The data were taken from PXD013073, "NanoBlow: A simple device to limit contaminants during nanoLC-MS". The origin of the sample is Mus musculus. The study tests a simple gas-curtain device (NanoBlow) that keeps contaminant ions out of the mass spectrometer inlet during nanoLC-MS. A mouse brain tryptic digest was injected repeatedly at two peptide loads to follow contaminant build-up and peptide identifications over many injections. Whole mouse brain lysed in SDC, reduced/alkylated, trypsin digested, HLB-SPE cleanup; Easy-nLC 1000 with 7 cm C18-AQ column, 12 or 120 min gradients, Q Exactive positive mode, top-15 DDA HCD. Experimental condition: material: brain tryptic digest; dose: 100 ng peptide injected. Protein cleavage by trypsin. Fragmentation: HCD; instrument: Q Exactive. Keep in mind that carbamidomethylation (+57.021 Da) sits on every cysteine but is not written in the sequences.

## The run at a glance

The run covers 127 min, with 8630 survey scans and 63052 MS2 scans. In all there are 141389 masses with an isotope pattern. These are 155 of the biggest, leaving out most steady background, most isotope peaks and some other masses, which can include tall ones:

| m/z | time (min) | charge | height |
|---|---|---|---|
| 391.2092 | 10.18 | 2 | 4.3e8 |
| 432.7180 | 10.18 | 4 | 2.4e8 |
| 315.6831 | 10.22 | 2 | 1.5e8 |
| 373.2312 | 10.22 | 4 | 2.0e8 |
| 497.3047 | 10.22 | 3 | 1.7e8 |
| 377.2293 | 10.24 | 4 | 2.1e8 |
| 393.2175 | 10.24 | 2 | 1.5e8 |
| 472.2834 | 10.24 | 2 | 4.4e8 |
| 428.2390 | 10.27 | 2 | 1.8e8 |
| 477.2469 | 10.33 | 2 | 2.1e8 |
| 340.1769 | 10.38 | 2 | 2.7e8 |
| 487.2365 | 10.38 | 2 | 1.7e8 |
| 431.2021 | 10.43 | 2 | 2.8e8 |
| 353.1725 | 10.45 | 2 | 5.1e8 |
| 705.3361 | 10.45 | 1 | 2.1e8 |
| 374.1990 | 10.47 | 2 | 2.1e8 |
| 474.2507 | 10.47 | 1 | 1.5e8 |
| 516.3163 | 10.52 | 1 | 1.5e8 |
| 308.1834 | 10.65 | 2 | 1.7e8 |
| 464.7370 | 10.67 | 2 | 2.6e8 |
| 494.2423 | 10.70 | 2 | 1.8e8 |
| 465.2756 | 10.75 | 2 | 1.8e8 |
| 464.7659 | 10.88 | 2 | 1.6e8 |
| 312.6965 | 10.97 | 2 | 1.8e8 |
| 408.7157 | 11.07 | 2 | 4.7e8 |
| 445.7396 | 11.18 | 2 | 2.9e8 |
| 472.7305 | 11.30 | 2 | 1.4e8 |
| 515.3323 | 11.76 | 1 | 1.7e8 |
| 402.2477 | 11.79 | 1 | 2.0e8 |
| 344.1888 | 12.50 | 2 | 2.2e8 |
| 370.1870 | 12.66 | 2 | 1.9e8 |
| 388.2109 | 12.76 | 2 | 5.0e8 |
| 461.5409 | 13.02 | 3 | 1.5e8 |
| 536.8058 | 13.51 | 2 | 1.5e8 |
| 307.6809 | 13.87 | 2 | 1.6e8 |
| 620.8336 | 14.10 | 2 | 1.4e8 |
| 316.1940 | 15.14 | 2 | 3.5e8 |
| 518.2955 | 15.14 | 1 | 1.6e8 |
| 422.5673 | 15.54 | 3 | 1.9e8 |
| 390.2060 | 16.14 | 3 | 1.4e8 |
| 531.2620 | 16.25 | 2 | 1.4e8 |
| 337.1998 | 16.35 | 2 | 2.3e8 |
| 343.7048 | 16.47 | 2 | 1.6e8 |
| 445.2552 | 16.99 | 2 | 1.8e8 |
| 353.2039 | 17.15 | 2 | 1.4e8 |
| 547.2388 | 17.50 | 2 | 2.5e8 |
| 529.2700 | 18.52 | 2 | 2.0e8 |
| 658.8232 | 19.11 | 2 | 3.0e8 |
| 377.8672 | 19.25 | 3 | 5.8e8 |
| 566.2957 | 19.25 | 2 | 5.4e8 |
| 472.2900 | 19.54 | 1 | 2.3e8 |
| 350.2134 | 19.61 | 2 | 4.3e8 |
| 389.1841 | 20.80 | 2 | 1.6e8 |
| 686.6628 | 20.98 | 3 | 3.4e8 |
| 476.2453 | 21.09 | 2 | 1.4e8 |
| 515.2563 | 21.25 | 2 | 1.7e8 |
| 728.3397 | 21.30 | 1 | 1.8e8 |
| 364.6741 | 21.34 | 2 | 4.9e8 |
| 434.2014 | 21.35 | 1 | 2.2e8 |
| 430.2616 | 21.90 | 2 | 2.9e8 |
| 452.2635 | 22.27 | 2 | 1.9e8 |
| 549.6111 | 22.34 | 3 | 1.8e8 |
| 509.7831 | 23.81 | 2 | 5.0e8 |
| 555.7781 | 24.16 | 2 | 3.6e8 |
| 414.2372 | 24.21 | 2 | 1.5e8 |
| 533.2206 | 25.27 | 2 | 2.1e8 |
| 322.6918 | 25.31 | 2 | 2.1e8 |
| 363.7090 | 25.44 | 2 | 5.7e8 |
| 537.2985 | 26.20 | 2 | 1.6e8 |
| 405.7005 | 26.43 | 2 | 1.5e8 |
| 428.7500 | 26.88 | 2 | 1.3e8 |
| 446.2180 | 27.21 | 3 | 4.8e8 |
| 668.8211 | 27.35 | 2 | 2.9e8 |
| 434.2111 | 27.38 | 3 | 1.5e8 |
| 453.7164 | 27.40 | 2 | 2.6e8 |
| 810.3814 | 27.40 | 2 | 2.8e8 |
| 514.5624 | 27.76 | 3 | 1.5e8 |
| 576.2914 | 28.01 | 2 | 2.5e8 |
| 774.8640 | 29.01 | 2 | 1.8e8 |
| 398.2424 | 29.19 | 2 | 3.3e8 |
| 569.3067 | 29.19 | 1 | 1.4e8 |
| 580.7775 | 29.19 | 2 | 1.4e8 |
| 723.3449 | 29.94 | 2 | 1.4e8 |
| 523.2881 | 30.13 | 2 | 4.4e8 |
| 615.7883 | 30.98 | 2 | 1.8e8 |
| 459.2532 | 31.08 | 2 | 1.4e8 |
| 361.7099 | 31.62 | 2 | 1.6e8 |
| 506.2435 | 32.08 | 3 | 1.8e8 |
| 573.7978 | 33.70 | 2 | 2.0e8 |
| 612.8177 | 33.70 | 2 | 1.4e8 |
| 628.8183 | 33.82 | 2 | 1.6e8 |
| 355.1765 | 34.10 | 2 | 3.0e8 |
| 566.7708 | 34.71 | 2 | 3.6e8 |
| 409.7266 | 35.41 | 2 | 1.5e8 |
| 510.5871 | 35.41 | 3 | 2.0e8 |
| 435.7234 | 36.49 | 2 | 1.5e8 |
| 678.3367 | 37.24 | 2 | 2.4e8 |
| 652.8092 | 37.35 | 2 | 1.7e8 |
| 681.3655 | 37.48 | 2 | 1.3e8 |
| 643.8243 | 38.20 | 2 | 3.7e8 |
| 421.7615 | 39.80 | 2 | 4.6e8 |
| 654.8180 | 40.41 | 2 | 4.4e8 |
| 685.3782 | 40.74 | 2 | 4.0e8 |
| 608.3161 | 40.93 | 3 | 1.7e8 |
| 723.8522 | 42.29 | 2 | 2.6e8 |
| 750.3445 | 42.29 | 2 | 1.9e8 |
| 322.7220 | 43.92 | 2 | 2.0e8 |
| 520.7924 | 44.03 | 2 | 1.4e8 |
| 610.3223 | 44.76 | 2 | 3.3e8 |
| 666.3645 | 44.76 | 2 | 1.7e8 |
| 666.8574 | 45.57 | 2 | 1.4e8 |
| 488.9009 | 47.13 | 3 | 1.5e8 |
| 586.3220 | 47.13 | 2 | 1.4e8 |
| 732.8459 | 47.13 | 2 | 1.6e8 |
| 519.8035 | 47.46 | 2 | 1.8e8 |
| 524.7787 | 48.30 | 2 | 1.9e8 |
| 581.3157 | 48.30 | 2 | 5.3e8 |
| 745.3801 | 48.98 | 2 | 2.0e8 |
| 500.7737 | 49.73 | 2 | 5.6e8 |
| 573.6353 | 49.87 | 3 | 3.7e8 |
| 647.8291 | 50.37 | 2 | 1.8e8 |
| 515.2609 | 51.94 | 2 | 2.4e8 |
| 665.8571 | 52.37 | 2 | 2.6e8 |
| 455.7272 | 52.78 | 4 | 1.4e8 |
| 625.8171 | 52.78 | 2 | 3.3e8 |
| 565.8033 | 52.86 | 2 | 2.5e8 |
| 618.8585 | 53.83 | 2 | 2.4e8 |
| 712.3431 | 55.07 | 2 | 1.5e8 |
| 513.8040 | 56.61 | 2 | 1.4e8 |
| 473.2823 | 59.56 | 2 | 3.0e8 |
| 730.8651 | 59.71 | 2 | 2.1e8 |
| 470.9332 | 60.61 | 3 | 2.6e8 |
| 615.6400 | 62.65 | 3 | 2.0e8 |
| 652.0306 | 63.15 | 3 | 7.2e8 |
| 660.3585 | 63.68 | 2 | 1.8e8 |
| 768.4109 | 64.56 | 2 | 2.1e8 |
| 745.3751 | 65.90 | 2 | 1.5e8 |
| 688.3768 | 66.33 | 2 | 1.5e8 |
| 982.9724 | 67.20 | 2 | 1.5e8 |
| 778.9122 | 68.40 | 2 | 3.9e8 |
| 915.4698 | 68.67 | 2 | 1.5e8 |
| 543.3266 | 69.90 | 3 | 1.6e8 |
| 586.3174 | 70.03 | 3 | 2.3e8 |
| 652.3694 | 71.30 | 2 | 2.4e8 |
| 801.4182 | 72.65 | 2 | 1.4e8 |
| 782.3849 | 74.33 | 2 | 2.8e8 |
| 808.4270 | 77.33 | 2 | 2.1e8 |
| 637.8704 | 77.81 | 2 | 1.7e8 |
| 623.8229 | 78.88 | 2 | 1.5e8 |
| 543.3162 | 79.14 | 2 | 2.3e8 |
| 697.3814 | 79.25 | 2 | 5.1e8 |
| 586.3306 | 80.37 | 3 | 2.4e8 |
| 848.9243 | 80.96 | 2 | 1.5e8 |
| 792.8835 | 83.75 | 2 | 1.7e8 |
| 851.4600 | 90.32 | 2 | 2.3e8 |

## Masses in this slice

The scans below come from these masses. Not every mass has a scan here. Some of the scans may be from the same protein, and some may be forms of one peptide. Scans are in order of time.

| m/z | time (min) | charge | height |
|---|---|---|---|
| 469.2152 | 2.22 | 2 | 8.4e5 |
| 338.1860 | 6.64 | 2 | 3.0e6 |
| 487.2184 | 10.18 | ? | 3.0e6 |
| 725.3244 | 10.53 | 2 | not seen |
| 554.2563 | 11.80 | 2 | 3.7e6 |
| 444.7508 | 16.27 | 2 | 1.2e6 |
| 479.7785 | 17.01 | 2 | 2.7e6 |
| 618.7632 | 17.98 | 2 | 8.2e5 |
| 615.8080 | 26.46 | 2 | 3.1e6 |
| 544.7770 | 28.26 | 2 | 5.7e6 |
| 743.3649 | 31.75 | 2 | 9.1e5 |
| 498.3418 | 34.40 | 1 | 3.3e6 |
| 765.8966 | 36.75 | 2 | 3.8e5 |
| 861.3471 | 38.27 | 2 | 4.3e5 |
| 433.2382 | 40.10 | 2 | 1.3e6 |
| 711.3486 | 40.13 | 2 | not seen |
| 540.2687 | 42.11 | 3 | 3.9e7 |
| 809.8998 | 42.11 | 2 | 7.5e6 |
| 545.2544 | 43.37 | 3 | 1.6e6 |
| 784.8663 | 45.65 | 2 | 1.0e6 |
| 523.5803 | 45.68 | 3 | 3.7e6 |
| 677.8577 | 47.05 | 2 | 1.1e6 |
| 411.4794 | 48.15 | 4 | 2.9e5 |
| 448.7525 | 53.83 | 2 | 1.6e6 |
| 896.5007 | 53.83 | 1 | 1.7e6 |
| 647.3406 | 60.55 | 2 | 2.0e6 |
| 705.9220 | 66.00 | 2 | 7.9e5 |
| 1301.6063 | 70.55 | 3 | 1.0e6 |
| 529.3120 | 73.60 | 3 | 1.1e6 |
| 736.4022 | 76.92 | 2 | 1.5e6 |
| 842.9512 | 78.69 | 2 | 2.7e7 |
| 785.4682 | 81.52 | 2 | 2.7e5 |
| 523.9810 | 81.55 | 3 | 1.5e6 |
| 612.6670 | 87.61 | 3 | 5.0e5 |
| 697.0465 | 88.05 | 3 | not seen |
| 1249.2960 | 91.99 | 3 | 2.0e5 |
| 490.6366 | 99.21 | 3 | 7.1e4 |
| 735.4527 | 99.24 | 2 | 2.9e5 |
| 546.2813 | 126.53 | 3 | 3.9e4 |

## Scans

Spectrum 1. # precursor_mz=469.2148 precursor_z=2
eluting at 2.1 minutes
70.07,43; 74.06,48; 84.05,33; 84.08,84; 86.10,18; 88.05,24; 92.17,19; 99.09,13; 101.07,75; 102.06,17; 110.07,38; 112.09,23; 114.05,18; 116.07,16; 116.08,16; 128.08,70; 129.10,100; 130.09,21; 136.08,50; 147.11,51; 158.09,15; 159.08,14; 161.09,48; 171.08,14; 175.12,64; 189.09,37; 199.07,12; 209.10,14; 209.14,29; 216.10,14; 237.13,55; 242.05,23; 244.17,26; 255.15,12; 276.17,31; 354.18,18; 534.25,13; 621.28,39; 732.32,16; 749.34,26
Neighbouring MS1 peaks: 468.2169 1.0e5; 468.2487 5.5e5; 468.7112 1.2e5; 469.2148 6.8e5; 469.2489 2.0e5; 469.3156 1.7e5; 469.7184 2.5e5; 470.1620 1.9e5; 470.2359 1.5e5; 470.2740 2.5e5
Peptide candidates:
1. TSQSEETR - 99%
Source protein: Calcium/calmodulin-dependent protein kinase type II subunit beta (Camk2b, P28652) (or a close relative)
Assigned peaks:
ion	m/z
y1	175.12
y2	276.17
y4	534.25
y5	621.28
y6	749.34
b2	189.09
y1-NH3	158.09
y6-NH3	732.32
b2-H2O	171.08
a1	74.06
a2	161.09
imm(E-H2O)	84.05
imm(Q)	101.07
imm(E)	102.06
imm(R-NH3)	112.09

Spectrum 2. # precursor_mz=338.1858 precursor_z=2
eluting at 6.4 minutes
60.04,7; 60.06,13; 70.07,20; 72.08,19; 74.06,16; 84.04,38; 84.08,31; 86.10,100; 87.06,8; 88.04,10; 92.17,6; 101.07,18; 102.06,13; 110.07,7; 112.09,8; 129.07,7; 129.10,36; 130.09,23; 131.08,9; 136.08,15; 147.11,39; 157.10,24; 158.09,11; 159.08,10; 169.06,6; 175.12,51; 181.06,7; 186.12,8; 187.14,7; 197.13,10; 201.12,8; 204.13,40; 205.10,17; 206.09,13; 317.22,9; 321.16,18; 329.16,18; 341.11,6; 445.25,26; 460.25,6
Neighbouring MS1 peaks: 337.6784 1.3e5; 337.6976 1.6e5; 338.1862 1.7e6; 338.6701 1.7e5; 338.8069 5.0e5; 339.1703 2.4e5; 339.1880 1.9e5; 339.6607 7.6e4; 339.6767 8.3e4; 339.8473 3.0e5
Peptide candidates:
1. ASEAAVK - 85%
Source protein: AP2-associated protein kinase 1 (Aak1, Q3UHJ0) (or a close relative)
Assigned peaks:
ion	m/z
y1	147.11
y3	317.22
b2	159.08
y1-H2O	129.10
y1-NH3	130.09
a2	131.08
imm(S)	60.04
imm(V)	72.08
imm(E-H2O)	84.04
imm(K-NH3)	84.08
imm(E)	102.06

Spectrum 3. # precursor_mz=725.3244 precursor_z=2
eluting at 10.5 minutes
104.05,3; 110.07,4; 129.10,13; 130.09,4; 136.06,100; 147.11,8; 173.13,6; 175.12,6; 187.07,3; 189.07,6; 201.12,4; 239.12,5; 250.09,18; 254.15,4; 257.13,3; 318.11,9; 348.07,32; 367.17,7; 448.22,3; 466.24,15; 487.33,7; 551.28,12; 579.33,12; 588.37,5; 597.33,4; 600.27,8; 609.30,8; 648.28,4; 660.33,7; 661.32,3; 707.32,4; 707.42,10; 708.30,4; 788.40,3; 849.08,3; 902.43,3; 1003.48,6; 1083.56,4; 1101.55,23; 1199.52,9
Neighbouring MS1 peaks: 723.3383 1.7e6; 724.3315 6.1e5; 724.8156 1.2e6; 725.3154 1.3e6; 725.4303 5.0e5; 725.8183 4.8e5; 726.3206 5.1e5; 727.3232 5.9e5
Peptide candidates:
1. MGEESQQQQEQK - 90%
Source protein: Regulating synaptic membrane exocytosis protein 2 (Rims2, Q9EQZ7)
Assigned peaks:
ion	m/z
y1	147.11
y5	660.33
y6	788.40
y8	1003.48
b2	189.07
b3	318.11
y1-H2O	129.10
y1-NH3	130.09
imm(M)	104.05

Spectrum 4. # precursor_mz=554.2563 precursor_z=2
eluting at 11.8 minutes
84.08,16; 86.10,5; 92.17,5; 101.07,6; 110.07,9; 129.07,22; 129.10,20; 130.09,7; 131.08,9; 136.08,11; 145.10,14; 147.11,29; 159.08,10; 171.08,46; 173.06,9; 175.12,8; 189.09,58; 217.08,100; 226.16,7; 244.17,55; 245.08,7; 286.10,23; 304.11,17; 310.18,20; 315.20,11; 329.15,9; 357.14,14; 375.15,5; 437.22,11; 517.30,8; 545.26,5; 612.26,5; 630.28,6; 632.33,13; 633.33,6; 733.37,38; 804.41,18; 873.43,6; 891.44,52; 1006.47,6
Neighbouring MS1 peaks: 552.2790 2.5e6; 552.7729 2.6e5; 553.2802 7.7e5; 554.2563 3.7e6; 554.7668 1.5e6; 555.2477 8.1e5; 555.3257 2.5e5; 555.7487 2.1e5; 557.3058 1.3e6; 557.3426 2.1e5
Peptide candidates:
1. TDSATDTTAPK - 90%
Source protein: Fatty acid synthase (Fasn, P19096)
Assigned peaks:
ion	m/z
y1	147.11
y2	244.17
y3	315.20
y5	517.30
y6	632.33
y7	733.37
y8	804.41
y9	891.44
y10	1006.47
b2	217.08
b3	304.11
b4	375.15
y1-H2O	129.10
y1-NH3	130.09
y2-H2O	226.16
y9-H2O	873.43
y9-H2O++	437.22
b3-H2O	286.10
b4-H2O	357.14
a2	189.09
prec-H2O++	545.26
internal-SA-CO	131.08
internal-SA	159.08
imm(K-NH3)	84.08

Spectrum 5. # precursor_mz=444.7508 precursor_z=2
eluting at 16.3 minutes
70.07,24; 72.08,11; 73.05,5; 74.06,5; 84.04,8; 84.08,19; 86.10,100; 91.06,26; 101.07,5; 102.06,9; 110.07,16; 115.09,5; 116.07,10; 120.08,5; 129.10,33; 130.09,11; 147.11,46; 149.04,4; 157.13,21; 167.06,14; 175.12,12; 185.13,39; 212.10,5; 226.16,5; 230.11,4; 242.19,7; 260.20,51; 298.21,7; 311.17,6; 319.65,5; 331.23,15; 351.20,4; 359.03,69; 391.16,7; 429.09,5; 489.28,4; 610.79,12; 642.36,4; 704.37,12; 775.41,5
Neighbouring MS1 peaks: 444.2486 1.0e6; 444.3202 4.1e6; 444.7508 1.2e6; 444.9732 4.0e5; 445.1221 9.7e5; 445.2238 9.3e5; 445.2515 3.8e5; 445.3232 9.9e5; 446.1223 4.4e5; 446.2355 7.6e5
Peptide candidates:
1. LASQNISR - 99%
Source protein: Protein phosphatase 1 regulatory subunit 21 (Ppp1r21, Q3TDD9)
Assigned peaks:
ion	m/z
y1	175.12
y4	489.28
y6	704.37
y7	775.41
b2	185.13
a2	157.13
imm(Q-NH3)	84.04
imm(L/I)	86.10
imm(Q)	101.07

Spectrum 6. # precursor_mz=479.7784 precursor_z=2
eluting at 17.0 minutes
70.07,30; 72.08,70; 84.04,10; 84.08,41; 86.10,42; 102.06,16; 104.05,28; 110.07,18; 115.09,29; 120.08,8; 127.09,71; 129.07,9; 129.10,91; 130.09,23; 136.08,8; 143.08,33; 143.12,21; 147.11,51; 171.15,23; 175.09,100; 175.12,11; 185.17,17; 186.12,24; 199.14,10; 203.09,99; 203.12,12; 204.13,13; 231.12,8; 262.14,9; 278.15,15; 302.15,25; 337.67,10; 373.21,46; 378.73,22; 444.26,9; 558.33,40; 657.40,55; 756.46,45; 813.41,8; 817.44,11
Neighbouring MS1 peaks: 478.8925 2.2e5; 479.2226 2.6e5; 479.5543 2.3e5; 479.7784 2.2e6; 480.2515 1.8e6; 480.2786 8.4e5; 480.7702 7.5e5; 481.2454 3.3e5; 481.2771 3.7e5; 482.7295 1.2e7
Peptide candidates:
1. AMVVGKPEK - 99%
Source protein: Haloacid dehalogenase-like hydrolase domain-containing protein 2 (Hdhd2, Q3UGR5)
Assigned peaks:
ion	m/z
y1	147.11
y3	373.21
y5	558.33
y6	657.40
y7	756.46
y7++	378.73
y8++	444.26
b2	203.09
b3	302.15
y1-H2O	129.10
y1-NH3	130.09
a2	175.09
internal-VV-CO	171.15
internal-GK	186.12
internal-VV	199.14
internal-MV-CO	203.12
internal-MV	231.12
imm(P)	70.07
imm(V)	72.08
imm(E-H2O)	84.04
imm(K-NH3)	84.08
imm(E)	102.06
imm(M)	104.05

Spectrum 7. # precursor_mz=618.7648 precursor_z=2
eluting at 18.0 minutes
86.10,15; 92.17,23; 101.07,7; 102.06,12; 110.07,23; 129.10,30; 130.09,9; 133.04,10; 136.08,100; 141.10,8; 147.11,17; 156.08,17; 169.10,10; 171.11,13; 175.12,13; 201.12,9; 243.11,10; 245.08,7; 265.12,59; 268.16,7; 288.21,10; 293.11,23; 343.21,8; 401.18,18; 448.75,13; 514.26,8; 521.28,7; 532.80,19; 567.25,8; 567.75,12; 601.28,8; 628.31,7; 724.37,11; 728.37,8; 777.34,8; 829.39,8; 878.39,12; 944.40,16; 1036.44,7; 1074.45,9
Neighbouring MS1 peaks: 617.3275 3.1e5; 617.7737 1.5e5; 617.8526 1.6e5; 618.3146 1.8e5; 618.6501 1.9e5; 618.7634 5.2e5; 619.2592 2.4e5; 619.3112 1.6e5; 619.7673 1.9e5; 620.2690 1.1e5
Peptide candidates:
1. YEDSNNLGTSH - 99%
Source protein: Cytochrome b-c1 complex subunit 2, mitochondrial (Uqcrc2, Q9DB77)
Assigned peaks:
ion	m/z
y1	156.08
y2	243.11
y4	401.18
y5	514.26
y6	628.31
y8	829.39
y9	944.40
b2	293.11
a2	265.12
internal-LG	171.11
internal-ED	245.08
imm(L/I)	86.10
imm(E)	102.06
imm(H)	110.07
imm(Y)	136.08

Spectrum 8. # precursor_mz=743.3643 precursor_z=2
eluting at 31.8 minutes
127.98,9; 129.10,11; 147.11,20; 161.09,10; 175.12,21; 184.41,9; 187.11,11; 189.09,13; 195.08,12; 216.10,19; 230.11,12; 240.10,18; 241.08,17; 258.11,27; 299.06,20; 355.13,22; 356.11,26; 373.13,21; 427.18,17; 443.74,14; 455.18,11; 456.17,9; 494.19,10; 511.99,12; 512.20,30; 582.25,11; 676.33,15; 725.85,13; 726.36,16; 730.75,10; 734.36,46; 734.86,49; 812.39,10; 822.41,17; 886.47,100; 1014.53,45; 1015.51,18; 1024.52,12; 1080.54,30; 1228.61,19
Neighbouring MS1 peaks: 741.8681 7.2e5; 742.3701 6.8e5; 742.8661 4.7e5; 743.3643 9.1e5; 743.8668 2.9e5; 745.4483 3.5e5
Peptide candidates:
1. QEDVGAPLEQSGQK - 90%
Source protein: Epidermal growth factor receptor kinase substrate 8-like protein 2 (Eps8l2, Q99K30)
Assigned peaks:
ion	m/z
y1	147.11
y6	676.33
y8	886.47
y8++	443.74
y10	1014.53
y12	1228.61
b2	258.11
b3	373.13
y1-H2O	129.10
b2-H2O	240.10
b2-NH3	241.08
b3-H2O	355.13
b3-NH3	356.11
b4-NH3	455.18
b5-NH3	512.20
b6-H2O	582.25
a2	230.11
prec-H2O++	734.36
prec-NH3++	734.86
internal-QS	216.10

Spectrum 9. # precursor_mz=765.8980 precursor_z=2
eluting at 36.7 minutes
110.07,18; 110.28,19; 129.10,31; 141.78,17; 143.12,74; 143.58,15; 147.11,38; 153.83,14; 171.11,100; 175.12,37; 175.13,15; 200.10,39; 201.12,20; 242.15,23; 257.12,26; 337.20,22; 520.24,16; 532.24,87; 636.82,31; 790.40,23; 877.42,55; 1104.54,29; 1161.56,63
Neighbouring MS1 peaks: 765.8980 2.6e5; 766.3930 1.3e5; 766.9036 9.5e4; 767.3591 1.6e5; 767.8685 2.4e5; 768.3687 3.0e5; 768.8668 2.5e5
Peptide candidates:
1. AVAQGNLSSADVQ[Deamidated]AAK - 80%
Source protein: Cytochrome b-c1 complex subunit 2, mitochondrial (Uqcrc2, Q9DB77), if the peptide is right
Assigned peaks:
ion	m/z
y1	147.11
y8	790.40
y9	877.42
y11	1104.54
y12	1161.56
b2	171.11
b3	242.15
y1-H2O	129.10
y2-NH3	201.12
y13-NH3++	636.82
a2	143.12
internal-AQ	200.10
internal-AQG	257.12

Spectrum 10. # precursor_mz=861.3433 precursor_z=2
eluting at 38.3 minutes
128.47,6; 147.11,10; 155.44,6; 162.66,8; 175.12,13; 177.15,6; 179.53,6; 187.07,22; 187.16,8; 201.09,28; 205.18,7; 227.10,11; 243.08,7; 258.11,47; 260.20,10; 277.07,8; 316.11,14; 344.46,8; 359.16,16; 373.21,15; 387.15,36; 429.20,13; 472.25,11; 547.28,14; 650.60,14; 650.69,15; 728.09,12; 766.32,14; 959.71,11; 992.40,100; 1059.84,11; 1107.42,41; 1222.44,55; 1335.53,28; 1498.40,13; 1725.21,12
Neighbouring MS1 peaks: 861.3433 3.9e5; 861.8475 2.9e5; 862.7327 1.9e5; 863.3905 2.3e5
Peptide candidates:
1. ADAELDDPESEDMER - 99%
Source protein: Voltage-dependent calcium channel subunit alpha-2/delta-2 (Cacna2d2, Q6PHS9)
Assigned peaks:
ion	m/z
y1	175.12
y8	992.40
y9	1107.42
y11	1335.53
b2	187.07
b3	258.11
b4	387.15
a4	359.16
internal-AE	201.09
internal-PE	227.10
internal-DAE	316.11
internal-DAEL	429.20

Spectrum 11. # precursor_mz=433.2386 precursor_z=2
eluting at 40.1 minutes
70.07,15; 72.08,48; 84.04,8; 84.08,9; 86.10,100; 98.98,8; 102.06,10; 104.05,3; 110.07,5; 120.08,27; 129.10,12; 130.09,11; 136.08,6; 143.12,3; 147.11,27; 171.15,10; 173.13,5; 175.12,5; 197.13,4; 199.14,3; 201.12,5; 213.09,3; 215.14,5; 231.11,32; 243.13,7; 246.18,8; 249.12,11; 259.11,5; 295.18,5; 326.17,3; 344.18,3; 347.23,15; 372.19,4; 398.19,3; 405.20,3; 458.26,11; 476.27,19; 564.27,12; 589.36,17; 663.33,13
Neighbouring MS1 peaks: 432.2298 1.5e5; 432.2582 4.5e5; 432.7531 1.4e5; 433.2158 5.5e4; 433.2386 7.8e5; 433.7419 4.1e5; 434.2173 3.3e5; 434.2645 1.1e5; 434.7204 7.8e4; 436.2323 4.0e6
Peptide candidates:
1. EFLETVK - 99%
Source protein: Core histone macro-H2A.2 (Macroh2a2, Q8CCK0)
Assigned peaks:
ion	m/z
y1	147.11
y2	246.18
y3	347.23
y4	476.27
y5	589.36
y5++	295.18
y1-H2O	129.10
y1-NH3	130.09
y4-H2O	458.26
b2-H2O	259.11
b3-H2O	372.19
a1	102.06
a2	249.12
internal-TV-CO	173.13
internal-TV	201.12
internal-LE-CO	215.14
internal-LE	243.13
internal-LET-H2O	326.17
internal-LET	344.18
imm(V)	72.08
imm(E-H2O)	84.04
imm(K-NH3)	84.08
imm(L/I)	86.10
imm(F)	120.08

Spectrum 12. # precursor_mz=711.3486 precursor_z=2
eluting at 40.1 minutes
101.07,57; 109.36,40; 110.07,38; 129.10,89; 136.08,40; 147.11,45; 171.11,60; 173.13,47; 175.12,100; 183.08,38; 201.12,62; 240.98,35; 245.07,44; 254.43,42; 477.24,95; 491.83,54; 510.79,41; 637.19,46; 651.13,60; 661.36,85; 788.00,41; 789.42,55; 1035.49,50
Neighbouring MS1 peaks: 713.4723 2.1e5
Peptide candidates: no reliable match

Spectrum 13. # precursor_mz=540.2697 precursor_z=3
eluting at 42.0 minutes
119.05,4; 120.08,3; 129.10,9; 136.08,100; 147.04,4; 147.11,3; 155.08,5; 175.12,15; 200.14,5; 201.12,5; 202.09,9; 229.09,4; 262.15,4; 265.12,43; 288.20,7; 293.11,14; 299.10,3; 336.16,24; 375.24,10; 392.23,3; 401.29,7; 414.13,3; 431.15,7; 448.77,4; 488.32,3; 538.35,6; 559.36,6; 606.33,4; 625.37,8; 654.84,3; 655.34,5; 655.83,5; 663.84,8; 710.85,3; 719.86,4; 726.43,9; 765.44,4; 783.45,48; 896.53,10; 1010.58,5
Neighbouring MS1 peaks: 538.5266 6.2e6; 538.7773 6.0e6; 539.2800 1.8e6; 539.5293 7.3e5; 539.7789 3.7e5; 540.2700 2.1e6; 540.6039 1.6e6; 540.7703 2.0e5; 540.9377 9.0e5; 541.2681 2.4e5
Compared with scan 7, the neutral mass is about 382.27 Da heavier. Recurring here: that scan's b2. Shifted by that mass: that scan's y1 to 538.35 (y4 here), y2 to 625.37 (y5 here), y4 to 783.45 (y7 here), y5 to 896.53 (y8 here), y6 to 1010.58 (y9 here).
Peptide candidates:
1. YEDSNNLGTSHLLR - 99%
Source protein: Cytochrome b-c1 complex subunit 2, mitochondrial (Uqcrc2, Q9DB77)
Assigned peaks:
ion	m/z
y1	175.12
y2	288.20
y3	401.29
y4	538.35
y5	625.37
y6	726.43
y7	783.45
y7++	392.23
y8	896.53
y8++	448.77
y9	1010.58
y11++	606.33
y12++	663.84
b2	293.11
y7-H2O	765.44
y12-H2O++	654.84
y13-NH3++	719.86
a2	265.12
internal-NN	229.09
internal-DSNN	431.15
imm(Y)	136.08
y12-H2O++ isotope	655.34

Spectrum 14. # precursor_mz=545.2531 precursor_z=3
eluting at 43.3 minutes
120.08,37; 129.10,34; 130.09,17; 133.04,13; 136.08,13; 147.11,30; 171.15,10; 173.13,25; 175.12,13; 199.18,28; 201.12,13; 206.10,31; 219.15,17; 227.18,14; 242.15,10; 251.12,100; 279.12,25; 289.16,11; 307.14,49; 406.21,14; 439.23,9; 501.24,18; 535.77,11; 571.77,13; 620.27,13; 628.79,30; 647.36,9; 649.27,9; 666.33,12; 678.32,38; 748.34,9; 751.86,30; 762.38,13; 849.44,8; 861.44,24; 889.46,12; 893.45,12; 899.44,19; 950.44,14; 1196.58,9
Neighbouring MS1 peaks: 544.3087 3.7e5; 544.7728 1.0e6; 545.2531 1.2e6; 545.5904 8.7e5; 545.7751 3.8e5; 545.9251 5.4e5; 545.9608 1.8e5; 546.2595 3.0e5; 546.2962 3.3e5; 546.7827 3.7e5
Peptide candidates:
1. MFVNNEHDLQVCK - 99%
Source protein: AP2-associated protein kinase 1 (Aak1, Q3UHJ0)
Assigned peaks:
ion	m/z
y1	147.11
y2	307.14
y3	406.21
y5	647.36
y6	762.38
y7	899.44
y9++	571.77
y10++	628.79
y11++	678.32
y12++	751.86
b2	279.12
y1-H2O	129.10
y1-NH3	130.09
y10-NH3++	620.27
a2	251.12
internal-LQ	242.15
imm(F)	120.08
imm(C(cam))	133.04

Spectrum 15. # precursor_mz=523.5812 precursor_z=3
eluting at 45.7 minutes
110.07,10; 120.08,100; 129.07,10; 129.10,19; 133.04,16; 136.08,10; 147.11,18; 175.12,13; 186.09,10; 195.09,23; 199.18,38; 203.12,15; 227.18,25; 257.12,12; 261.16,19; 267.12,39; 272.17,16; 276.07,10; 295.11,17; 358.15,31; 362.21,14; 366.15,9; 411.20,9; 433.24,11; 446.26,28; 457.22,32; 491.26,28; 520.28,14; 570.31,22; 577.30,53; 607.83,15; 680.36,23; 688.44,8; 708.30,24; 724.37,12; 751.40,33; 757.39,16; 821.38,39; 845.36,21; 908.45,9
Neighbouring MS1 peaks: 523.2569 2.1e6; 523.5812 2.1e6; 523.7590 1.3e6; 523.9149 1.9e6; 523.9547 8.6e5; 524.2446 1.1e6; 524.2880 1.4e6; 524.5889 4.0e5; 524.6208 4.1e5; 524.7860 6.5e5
Peptide candidates:
1. GHYVLCDFGSATNK - 99%
Source protein: AP2-associated protein kinase 1 (Aak1, Q3UHJ0)
Assigned peaks:
ion	m/z
y1	147.11
y2	261.16
y3	362.21
y4	433.24
y5	520.28
y6	577.30
y7	724.37
b2	195.09
b3	358.15
b4	457.22
b5	570.31
b7	845.36
y1-H2O	129.10
y8-H2O	821.38
y8-H2O++	411.20
internal-CD	276.07
imm(H)	110.07
imm(F)	120.08
imm(C(cam))	133.04
imm(Y)	136.08
Likely also present: M[Oxidation]FASFPTTK, 2+, precursor 523.26. Ions: b2 295.11, b3 366.15, y4 446.26, y6 680.36, y7 751.40

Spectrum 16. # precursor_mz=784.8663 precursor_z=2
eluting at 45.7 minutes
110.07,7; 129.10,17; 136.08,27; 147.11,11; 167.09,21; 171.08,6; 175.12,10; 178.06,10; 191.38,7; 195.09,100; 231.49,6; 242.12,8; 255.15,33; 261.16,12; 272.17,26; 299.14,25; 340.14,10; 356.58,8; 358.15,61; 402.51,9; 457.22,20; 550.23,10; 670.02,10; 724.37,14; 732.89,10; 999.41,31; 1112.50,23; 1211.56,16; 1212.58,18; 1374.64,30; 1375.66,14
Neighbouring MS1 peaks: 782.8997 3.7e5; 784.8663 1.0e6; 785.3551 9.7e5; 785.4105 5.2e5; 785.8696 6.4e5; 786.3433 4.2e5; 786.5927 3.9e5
Same neutral mass as scan 15, at another charge and at about the same time. Shared peaks include scan 15's b2, b3, b4, y1, y2 and y7.
Peptide candidates:
1. GHYVLCDFGSATNK - 99%
Source protein: AP2-associated protein kinase 1 (Aak1, Q3UHJ0)
Assigned peaks:
ion	m/z
y1	147.11
y2	261.16
y7	724.37
y9	999.41
y10	1112.50
y11	1211.56
y12	1374.64
b2	195.09
b3	358.15
b4	457.22
y1-H2O	129.10
b3-H2O	340.14
a2	167.09
imm(H)	110.07
imm(Y)	136.08

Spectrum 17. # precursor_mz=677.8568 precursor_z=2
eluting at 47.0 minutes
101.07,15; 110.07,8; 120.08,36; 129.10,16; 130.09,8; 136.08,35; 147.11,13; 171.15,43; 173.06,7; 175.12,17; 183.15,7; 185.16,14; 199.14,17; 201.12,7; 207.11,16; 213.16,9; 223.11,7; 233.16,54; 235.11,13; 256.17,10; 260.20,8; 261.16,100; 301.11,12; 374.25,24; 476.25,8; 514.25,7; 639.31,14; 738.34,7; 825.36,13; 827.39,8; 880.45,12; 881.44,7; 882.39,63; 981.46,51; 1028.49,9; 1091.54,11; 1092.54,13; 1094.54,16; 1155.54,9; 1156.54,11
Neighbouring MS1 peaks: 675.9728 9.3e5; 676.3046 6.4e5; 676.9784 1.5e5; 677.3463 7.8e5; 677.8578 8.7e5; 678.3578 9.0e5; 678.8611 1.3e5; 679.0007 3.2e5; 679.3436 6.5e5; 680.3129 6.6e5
Peptide candidates:
1. LFIVGSNSSSSTR - 99%
Source protein: Glutamate--cysteine ligase regulatory subunit (Gclm, O09172)
Assigned peaks:
ion	m/z
y1	175.12
y7	738.34
y8	825.36
y9	882.39
y10	981.46
y11	1094.54
b2	261.16
b3	374.25
a2	233.16
internal-IV-CO	185.16
internal-IV	213.16
imm(F)	120.08

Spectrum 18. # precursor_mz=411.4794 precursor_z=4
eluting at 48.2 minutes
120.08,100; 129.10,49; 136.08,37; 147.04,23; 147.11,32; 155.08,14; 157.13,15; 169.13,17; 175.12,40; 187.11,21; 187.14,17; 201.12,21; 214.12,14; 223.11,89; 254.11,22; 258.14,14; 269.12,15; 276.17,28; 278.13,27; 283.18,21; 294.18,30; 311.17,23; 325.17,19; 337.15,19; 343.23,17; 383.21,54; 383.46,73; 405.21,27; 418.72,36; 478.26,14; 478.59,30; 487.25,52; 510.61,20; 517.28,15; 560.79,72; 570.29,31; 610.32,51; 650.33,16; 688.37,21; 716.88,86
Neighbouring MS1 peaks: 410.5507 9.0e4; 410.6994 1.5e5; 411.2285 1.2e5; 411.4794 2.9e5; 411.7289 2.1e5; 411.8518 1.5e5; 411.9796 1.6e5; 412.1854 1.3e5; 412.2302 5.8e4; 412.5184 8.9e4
Peptide candidates:
1. LPGGVVFHYRPGSTR - 99%
Source protein: Aggrecan core protein (Acan, Q61282)
Assigned peaks:
ion	m/z
y1	175.12
y2	276.17
y5	517.28
y7++	418.72
y8++	487.25
y8+++	325.17
y9++	560.79
y10++	610.32
y12++	688.37
y13++	716.88
y13+++	478.26
y14+++	510.61
y14++++	383.21
internal-PG	155.08
internal-GGV	214.12
internal-PGGV	311.17
imm(F)	120.08
imm(Y)	136.08
y14++++ isotope	383.46

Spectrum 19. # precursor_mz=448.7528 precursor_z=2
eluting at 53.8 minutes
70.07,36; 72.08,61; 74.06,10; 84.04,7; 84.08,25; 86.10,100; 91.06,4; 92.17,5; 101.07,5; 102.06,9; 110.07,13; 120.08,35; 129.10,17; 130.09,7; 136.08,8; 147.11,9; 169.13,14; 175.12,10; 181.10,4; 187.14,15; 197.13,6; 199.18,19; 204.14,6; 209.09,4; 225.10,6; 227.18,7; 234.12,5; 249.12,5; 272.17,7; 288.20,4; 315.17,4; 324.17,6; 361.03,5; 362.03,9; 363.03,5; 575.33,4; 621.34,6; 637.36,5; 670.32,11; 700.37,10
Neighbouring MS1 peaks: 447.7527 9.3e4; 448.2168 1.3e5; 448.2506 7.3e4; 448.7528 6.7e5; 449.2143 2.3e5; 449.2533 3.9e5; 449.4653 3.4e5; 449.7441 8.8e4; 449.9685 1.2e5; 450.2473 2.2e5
Peptide candidates:
1. LLTMGSFK - 85%
Source protein: Voltage-dependent calcium channel subunit alpha-2/delta-3 (Cacna2d3, Q9Z1L5)
Assigned peaks:
ion	m/z
y1	147.11
y6	670.32
b2	227.18
y1-H2O	129.10
y1-NH3	130.09
a2	199.18
imm(T)	74.06
imm(K-NH3)	84.08
imm(L/I)	86.10
imm(F)	120.08

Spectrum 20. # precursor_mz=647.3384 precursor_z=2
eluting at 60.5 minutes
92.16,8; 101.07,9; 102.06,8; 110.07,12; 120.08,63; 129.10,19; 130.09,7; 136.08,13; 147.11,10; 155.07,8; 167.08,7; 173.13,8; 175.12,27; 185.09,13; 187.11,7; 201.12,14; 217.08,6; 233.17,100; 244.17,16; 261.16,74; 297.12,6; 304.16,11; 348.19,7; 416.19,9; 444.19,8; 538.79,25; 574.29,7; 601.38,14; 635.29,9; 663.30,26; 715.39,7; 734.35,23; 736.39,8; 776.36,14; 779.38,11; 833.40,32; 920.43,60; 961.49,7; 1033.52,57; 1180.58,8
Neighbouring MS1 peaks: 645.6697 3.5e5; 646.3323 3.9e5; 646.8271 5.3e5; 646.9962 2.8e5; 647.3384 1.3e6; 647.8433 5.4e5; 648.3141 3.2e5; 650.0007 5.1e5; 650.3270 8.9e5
Peptide candidates:
1. IFLSGITEEER - 99%
Source protein: SH3 and multiple ankyrin repeat domains protein 2 (Shank2, Q80Z38)
Assigned peaks:
ion	m/z
y1	175.12
y2	304.16
y5	663.30
y7	833.40
y8	920.43
y9	1033.52
y10	1180.58
b2	261.16
a2	233.17
internal-LS-CO	173.13
internal-LS	201.12
internal-FLS	348.19
imm(E)	102.06
imm(F)	120.08

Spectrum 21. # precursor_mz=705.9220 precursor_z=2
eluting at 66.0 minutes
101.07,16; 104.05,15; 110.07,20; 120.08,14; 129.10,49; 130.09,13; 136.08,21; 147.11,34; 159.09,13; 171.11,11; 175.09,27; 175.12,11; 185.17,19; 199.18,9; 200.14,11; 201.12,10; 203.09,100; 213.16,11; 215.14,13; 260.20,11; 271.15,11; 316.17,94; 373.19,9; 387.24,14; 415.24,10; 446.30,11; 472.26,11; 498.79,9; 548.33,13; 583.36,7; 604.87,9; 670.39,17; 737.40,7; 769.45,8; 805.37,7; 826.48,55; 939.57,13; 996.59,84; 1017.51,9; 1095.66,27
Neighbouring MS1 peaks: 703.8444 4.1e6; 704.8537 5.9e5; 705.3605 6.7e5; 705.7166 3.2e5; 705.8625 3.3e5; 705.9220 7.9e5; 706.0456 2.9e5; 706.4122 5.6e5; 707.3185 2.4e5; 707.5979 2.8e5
Peptide candidates:
1. MALVGLGVSHSVLK - 90%
Source protein: Cytochrome b-c1 complex subunit 2, mitochondrial (Uqcrc2, Q9DB77)
Assigned peaks:
ion	m/z
y1	147.11
y2	260.20
y4	446.30
y5	583.36
y6	670.39
y7	769.45
y8	826.48
y9	939.57
y10	996.59
y10++	498.79
y11	1095.66
y11++	548.33
y12++	604.87
b2	203.09
b3	316.17
b4	415.24
b5	472.26
y1-H2O	129.10
y1-NH3	130.09
a2	175.09
a4	387.24
internal-GL	171.11
internal-LV-CO	185.17
internal-LV	213.16
imm(M)	104.05
imm(H)	110.07

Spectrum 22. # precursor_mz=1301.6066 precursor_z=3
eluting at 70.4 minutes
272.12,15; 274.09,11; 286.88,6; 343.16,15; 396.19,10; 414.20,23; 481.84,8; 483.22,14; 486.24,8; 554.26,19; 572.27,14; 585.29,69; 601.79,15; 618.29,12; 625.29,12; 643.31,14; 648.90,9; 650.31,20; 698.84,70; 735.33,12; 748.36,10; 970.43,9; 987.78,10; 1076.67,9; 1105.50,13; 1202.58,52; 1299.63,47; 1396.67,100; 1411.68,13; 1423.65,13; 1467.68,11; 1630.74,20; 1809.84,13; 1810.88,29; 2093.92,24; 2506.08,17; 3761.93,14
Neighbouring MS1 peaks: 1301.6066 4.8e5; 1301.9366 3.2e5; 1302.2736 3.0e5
Peptide candidates:
1. AAEAAASAYYNPGNPHN[Deamidated]VYMPTSQPPPPPYYPPEDK - 30%
2. AAEAAASAYYNPGN[Deamidated]PHNVYMPTSQPPPPPYYPPEDK - 25%
3. AAEAAASAYYN[Deamidated]PGNPHNVYMPTSQPPPPPYYPPEDK - 25%
Localization is not certain.
Source protein: WW domain-binding protein 2 (Wbp2, P97765), if the peptide is right
Assigned peaks, assuming the first:
ion	m/z
y5	585.29
y6	748.36
y9	1105.50
y10	1202.58
y10++	601.79
y11	1299.63
y11++	650.31
y12	1396.67
y12++	698.84
y16	1809.84
y26++	1467.68
y28++	1630.74
b3	272.12
b4	343.16
b5	414.20
b7	572.27
b8	643.31
b20	2093.92
b5-H2O	396.19
b7-H2O	554.26
b8-H2O	625.29
internal-PPPYY	618.29

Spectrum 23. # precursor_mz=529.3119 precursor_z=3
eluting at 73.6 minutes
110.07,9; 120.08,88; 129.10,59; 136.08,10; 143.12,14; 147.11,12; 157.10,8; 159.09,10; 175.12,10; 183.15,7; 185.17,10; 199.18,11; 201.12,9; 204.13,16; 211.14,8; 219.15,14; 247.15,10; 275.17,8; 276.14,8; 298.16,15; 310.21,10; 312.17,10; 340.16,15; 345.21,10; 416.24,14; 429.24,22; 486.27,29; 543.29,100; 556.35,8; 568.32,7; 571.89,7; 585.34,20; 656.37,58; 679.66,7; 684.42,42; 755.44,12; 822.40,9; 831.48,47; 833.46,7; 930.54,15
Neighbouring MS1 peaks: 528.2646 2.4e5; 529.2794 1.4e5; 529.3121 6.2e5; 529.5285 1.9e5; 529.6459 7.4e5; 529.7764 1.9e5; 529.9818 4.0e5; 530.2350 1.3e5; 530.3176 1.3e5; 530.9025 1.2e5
Peptide candidates:
1. M[Oxidation]KPLVVFVLGGPGAGK - 99%
Source protein: UMP-CMP kinase (Cmpk1, Q9DBP5)
Assigned peaks:
ion	m/z
y1	147.11
y2	204.13
y3	275.17
y5	429.24
y7	543.29
y8	656.37
y9	755.44
b2	276.14
b4	486.27
b5	585.34
b6	684.42
b7	831.48
b7++	416.24
b8	930.54
y1-H2O	129.10
b5-NH3	568.32
internal-PL-CO	183.15
internal-PL	211.14
internal-VF-CO	219.15
internal-VF	247.15
internal-PLV	310.21
internal-PLVVF	556.35
imm(F)	120.08

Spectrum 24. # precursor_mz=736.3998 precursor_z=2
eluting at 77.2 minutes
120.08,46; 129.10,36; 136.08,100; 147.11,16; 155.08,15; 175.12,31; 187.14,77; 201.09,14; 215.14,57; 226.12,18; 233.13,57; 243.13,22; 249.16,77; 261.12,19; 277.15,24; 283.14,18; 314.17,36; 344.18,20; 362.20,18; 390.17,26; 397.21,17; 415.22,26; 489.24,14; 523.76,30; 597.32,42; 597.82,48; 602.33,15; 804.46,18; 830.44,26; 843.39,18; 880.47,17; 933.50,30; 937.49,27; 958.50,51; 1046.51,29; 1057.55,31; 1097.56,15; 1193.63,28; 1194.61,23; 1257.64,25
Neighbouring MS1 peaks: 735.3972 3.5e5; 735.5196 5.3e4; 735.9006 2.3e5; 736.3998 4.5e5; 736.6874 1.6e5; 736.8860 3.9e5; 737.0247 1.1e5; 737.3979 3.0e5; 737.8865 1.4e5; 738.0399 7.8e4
Peptide candidates:
1. TLEAVQDLLEQGR - 99%
Source protein: Fatty acid synthase (Fasn, P19096)
Assigned peaks:
ion	m/z
y1	175.12
y4	489.24
y5	602.33
y7	830.44
y8	958.50
y9	1057.55
y11	1257.64
b2	215.14
b3	344.18
b4	415.22
b4-H2O	397.21
a2	187.14
internal-LEA	314.17

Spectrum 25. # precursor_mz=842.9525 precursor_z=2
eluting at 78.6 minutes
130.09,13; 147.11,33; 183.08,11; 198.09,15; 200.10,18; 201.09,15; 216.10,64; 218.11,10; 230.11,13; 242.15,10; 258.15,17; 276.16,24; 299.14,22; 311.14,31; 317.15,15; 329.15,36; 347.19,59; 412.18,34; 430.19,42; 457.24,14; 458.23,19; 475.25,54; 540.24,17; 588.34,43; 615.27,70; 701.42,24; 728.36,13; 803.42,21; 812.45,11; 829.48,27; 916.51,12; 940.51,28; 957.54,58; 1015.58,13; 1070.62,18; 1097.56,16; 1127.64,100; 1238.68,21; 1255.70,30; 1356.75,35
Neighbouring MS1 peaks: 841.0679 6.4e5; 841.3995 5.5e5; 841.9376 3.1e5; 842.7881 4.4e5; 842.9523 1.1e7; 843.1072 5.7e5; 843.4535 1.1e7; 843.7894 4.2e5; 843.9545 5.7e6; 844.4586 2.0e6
Peptide candidates:
1. [Acetyl]-ASQTQGIQQLLQAEK - 99%
Source protein: V-type proton ATPase subunit G 2 (Atp6v1g2, Q9WTT4)
Assigned peaks:
ion	m/z
y1	147.11
y2	276.16
y3	347.19
y4	475.25
y5	588.34
y6	701.42
y7	829.48
y8	957.54
y9	1070.62
y10	1127.64
y11	1255.70
y12	1356.75
b2	201.09
b3	329.15
b4	430.19
b6	615.27
b7	728.36
b10	1097.56
y1-NH3	130.09
y2-H2O	258.15
y4-H2O	457.24
y4-NH3	458.23
y7-NH3	812.45
y8-NH3	940.51
y11-NH3	1238.68
b2-H2O	183.08
b3-H2O	311.14
b4-H2O	412.18
b5-H2O	540.24
internal-SQ-H2O	198.09
internal-QA	200.10
internal-SQ	216.10
internal-QT	230.11
internal-IQ	242.15
internal-SQT-H2O	299.14
internal-SQT	317.15

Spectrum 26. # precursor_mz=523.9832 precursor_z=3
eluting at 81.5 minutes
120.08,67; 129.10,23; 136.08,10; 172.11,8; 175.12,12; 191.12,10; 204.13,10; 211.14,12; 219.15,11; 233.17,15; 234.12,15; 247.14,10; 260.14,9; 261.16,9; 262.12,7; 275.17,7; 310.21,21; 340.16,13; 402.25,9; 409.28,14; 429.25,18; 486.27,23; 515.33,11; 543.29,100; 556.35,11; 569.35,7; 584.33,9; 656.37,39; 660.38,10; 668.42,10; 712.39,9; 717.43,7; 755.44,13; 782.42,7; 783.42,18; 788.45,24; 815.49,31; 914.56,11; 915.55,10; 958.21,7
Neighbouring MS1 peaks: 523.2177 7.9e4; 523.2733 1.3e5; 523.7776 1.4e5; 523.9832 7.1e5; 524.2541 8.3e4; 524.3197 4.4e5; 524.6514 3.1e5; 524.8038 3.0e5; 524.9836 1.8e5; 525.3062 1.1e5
Against scan 23, this peptide measures about 15.99 Da lighter. Shared peaks include scan 23's y2, y3, y5, y7, y8 and y9. Shifted by that mass: that scan's b2 to 260.14, b5 to 569.35, b6 to 668.42, b7 to 815.49, b8 to 914.56.
Peptide candidates:
1. MKPLVVFVLGGPGAGK - 99%
Source protein: UMP-CMP kinase (Cmpk1, Q9DBP5)
Assigned peaks:
ion	m/z
y2	204.13
y3	275.17
y5	429.25
y6	486.27
y7	543.29
y8	656.37
y9	755.44
b2	260.14
b5	569.35
b6	668.42
b7	815.49
b8	914.56
y1-H2O	129.10
internal-PL	211.14
internal-VF-CO	219.15
internal-VF	247.14
internal-PLV	310.21
internal-PLVV	409.28
internal-PLVVF	556.35
imm(F)	120.08

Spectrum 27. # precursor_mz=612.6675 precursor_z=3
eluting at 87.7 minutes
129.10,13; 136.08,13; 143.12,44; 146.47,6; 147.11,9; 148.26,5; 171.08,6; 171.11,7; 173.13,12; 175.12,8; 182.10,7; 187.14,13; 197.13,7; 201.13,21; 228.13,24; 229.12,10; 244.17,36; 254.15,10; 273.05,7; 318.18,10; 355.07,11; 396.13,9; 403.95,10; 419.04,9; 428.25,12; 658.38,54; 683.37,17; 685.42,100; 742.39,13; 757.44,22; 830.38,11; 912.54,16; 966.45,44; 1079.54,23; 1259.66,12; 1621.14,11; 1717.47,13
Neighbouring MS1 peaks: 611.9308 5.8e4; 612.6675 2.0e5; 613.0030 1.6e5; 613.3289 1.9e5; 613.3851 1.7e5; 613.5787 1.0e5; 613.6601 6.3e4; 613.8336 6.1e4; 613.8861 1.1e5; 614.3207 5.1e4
Peptide candidates:
1. GLEHVTVDDLVAEITPK - 90%
Source protein: Transcription and mRNA export factor ENY2 (Eny2, Q9JIX0)
Assigned peaks:
ion	m/z
y1	147.11
y2	244.17
y6	658.38
y7	757.44
b2	171.11
b9	966.45
b10	1079.54
y1-H2O	129.10
a2	143.12

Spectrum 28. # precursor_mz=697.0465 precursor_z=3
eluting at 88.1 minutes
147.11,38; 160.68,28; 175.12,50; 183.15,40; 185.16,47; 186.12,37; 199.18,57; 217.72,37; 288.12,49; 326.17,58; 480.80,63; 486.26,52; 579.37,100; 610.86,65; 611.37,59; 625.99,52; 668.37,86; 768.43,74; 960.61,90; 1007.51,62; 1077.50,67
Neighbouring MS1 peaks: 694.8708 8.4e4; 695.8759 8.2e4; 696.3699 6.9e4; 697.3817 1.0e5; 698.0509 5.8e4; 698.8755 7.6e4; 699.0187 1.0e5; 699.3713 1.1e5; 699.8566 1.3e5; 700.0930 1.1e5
Peptide candidates:
1. [Gln->pyro-Glu]-QTIIDTVDPYPVGKPPLPR - 90%
Source protein: Rap guanine nucleotide exchange factor 2 (Rapgef2, A0A0A6YWG7)
Assigned peaks:
ion	m/z
y1	175.12
y5	579.37
y9	960.61
y9++	480.80
y11++	610.86
y12++	668.37
y14++	768.43
b3	326.17
internal-GK	186.12

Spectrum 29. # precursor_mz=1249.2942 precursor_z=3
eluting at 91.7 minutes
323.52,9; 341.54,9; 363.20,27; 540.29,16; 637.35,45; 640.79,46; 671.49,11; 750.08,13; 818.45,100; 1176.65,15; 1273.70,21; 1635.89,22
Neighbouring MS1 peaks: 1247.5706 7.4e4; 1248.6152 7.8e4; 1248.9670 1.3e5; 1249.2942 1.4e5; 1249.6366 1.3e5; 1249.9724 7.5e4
Peptide candidates:
1. SNALYQDTLPEEDTDGFVIPPPAPPPPPGSAQAGVAK isolated at M+2 - 45%
2. SN[Deamidated]ALYQDTLPEEDTDGFVIPPPAPPPPPGSAQAGVAK isolated at M+1 - 10%
The extra dalton could be deamidation or an isotope peak.
Source protein: SH3 and multiple ankyrin repeat domains protein 2 (Shank2, Q80Z38), if the peptide is right
Assigned peaks, assuming the first:
ion	m/z
y12++	540.29
y13	1176.65
y14	1273.70
y14++	637.35
y18	1635.89
y18++	818.45
internal-PPPA	363.20

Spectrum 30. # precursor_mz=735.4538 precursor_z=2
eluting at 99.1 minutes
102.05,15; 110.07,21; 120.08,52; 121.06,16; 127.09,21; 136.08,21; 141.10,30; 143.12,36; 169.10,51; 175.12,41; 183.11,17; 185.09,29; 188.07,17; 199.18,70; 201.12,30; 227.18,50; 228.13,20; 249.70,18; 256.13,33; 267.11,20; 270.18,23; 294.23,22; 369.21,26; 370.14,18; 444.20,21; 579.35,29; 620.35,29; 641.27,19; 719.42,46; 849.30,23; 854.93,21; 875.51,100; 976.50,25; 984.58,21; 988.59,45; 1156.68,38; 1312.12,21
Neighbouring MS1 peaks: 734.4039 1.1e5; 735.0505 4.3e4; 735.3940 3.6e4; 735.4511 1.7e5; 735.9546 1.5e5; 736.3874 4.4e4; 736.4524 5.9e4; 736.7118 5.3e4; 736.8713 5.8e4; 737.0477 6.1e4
Peptide candidates:
1. LLSPALGVVFLNAR - 99%
Source protein: Microtubule-associated protein 1S (Map1s, Q8C052)
Assigned peaks:
ion	m/z
y1	175.12
y5	620.35
y6	719.42
y8	875.51
y9	988.59
y11	1156.68
b2	227.18
a2	199.18
internal-PA-CO	141.10
internal-PA	169.10
internal-LS-H2O	183.11
internal-SP	185.09
internal-LS	201.12
internal-LN	228.13
internal-SPA	256.13
internal-LGV	270.18
internal-LSPA	369.21
imm(F)	120.08

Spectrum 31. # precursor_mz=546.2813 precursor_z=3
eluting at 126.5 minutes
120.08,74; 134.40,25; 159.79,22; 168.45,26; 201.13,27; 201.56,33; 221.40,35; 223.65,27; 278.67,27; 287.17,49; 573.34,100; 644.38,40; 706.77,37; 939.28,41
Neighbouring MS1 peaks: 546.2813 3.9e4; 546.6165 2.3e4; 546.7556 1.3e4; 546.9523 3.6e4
Peptide candidates: no peptide assigned

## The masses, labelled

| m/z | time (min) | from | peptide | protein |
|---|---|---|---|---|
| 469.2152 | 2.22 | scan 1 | TSQSEETR | Camk2b (or a close relative) |
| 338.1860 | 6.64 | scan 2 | ASEAAVK | Aak1 (or a close relative) |
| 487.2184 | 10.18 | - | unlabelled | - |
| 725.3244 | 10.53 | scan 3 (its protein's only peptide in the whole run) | MGEESQQQQEQK | Rims2 (rests on one peptide) |
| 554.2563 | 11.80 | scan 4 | TDSATDTTAPK | Fasn |
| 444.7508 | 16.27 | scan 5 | LASQNISR | Ppp1r21 |
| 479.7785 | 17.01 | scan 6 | AMVVGKPEK | Hdhd2 |
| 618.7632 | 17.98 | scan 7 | YEDSNNLGTSH | Uqcrc2 |
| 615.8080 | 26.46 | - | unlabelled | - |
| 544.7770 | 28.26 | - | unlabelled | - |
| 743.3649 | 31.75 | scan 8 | QEDVGAPLEQSGQK | Eps8l2 |
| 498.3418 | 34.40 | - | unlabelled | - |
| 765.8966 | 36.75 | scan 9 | AVAQGNLSSADVQ[Deamidated]AAK (uncertain) | Uqcrc2, if the peptide is right |
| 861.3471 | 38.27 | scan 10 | ADAELDDPESEDMER | Cacna2d2 |
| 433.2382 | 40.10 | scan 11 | EFLETVK | Macroh2a2 |
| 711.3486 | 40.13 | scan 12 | unlabelled | - |
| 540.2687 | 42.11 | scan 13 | YEDSNNLGTSHLLR | Uqcrc2 |
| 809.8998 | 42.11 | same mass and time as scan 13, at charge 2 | YEDSNNLGTSHLLR | Uqcrc2 |
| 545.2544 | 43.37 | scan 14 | MFVNNEHDLQVCK | Aak1 |
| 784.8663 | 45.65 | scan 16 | GHYVLCDFGSATNK | Aak1 |
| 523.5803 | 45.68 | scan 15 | GHYVLCDFGSATNK | Aak1 |
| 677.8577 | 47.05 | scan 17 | LFIVGSNSSSSTR | Gclm |
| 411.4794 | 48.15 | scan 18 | LPGGVVFHYRPGSTR | Acan |
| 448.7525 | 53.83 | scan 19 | LLTMGSFK | Cacna2d3 |
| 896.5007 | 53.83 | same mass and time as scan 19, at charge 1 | LLTMGSFK | Cacna2d3 |
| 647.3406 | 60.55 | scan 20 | IFLSGITEEER | Shank2 |
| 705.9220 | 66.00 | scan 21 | MALVGLGVSHSVLK | Uqcrc2 |
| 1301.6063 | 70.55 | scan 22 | AAEAAASAYYNPGNPHN[Deamidated]VYMPTSQPPPPPYYPPEDK (only a guess) | Wbp2, if the peptide is right |
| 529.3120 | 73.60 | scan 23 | M[Oxidation]KPLVVFVLGGPGAGK | Cmpk1 |
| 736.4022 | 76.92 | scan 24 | TLEAVQDLLEQGR | Fasn |
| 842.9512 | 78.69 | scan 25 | [Acetyl]-ASQTQGIQQLLQAEK | Atp6v1g2 |
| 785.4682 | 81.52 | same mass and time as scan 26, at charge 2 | MKPLVVFVLGGPGAGK | Cmpk1 |
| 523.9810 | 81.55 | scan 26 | MKPLVVFVLGGPGAGK | Cmpk1 |
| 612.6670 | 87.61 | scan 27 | GLEHVTVDDLVAEITPK | Eny2 |
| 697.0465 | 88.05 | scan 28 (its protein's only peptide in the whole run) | [Gln->pyro-Glu]-QTIIDTVDPYPVGKPPLPR | Rapgef2 (rests on one peptide) |
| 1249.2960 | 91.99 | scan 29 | SNALYQDTLPEEDTDGFVIPPPAPPPPPGSAQAGVAK isolated at M+2 (only a guess) | Shank2, if the peptide is right |
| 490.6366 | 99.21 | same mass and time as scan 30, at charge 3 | LLSPALGVVFLNAR | Map1s |
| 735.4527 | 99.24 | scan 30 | LLSPALGVVFLNAR | Map1s |
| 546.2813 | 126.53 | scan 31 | unlabelled | - |

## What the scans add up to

- Scans 2, 14, 15 and 16: 3 peptides of AP2-associated protein kinase 1 (Aak1, Q3UHJ0). These scans cover residues 76-88, 188-201 and 339-345 of its 959 residues. 1 of the peptides could also come from a close relative.
- Scans 4 and 24: 2 peptides of Fatty acid synthase (Fasn, P19096). These scans cover residues 430-442 and 2188-2198 of its 2504 residues.
- Scans 7, 13 and 21: 3 peptides of Cytochrome b-c1 complex subunit 2, mitochondrial (Uqcrc2, Q9DB77). These scans cover residues 71-84 and 218-231 of its 453 residues. Scan 9 may belong here too.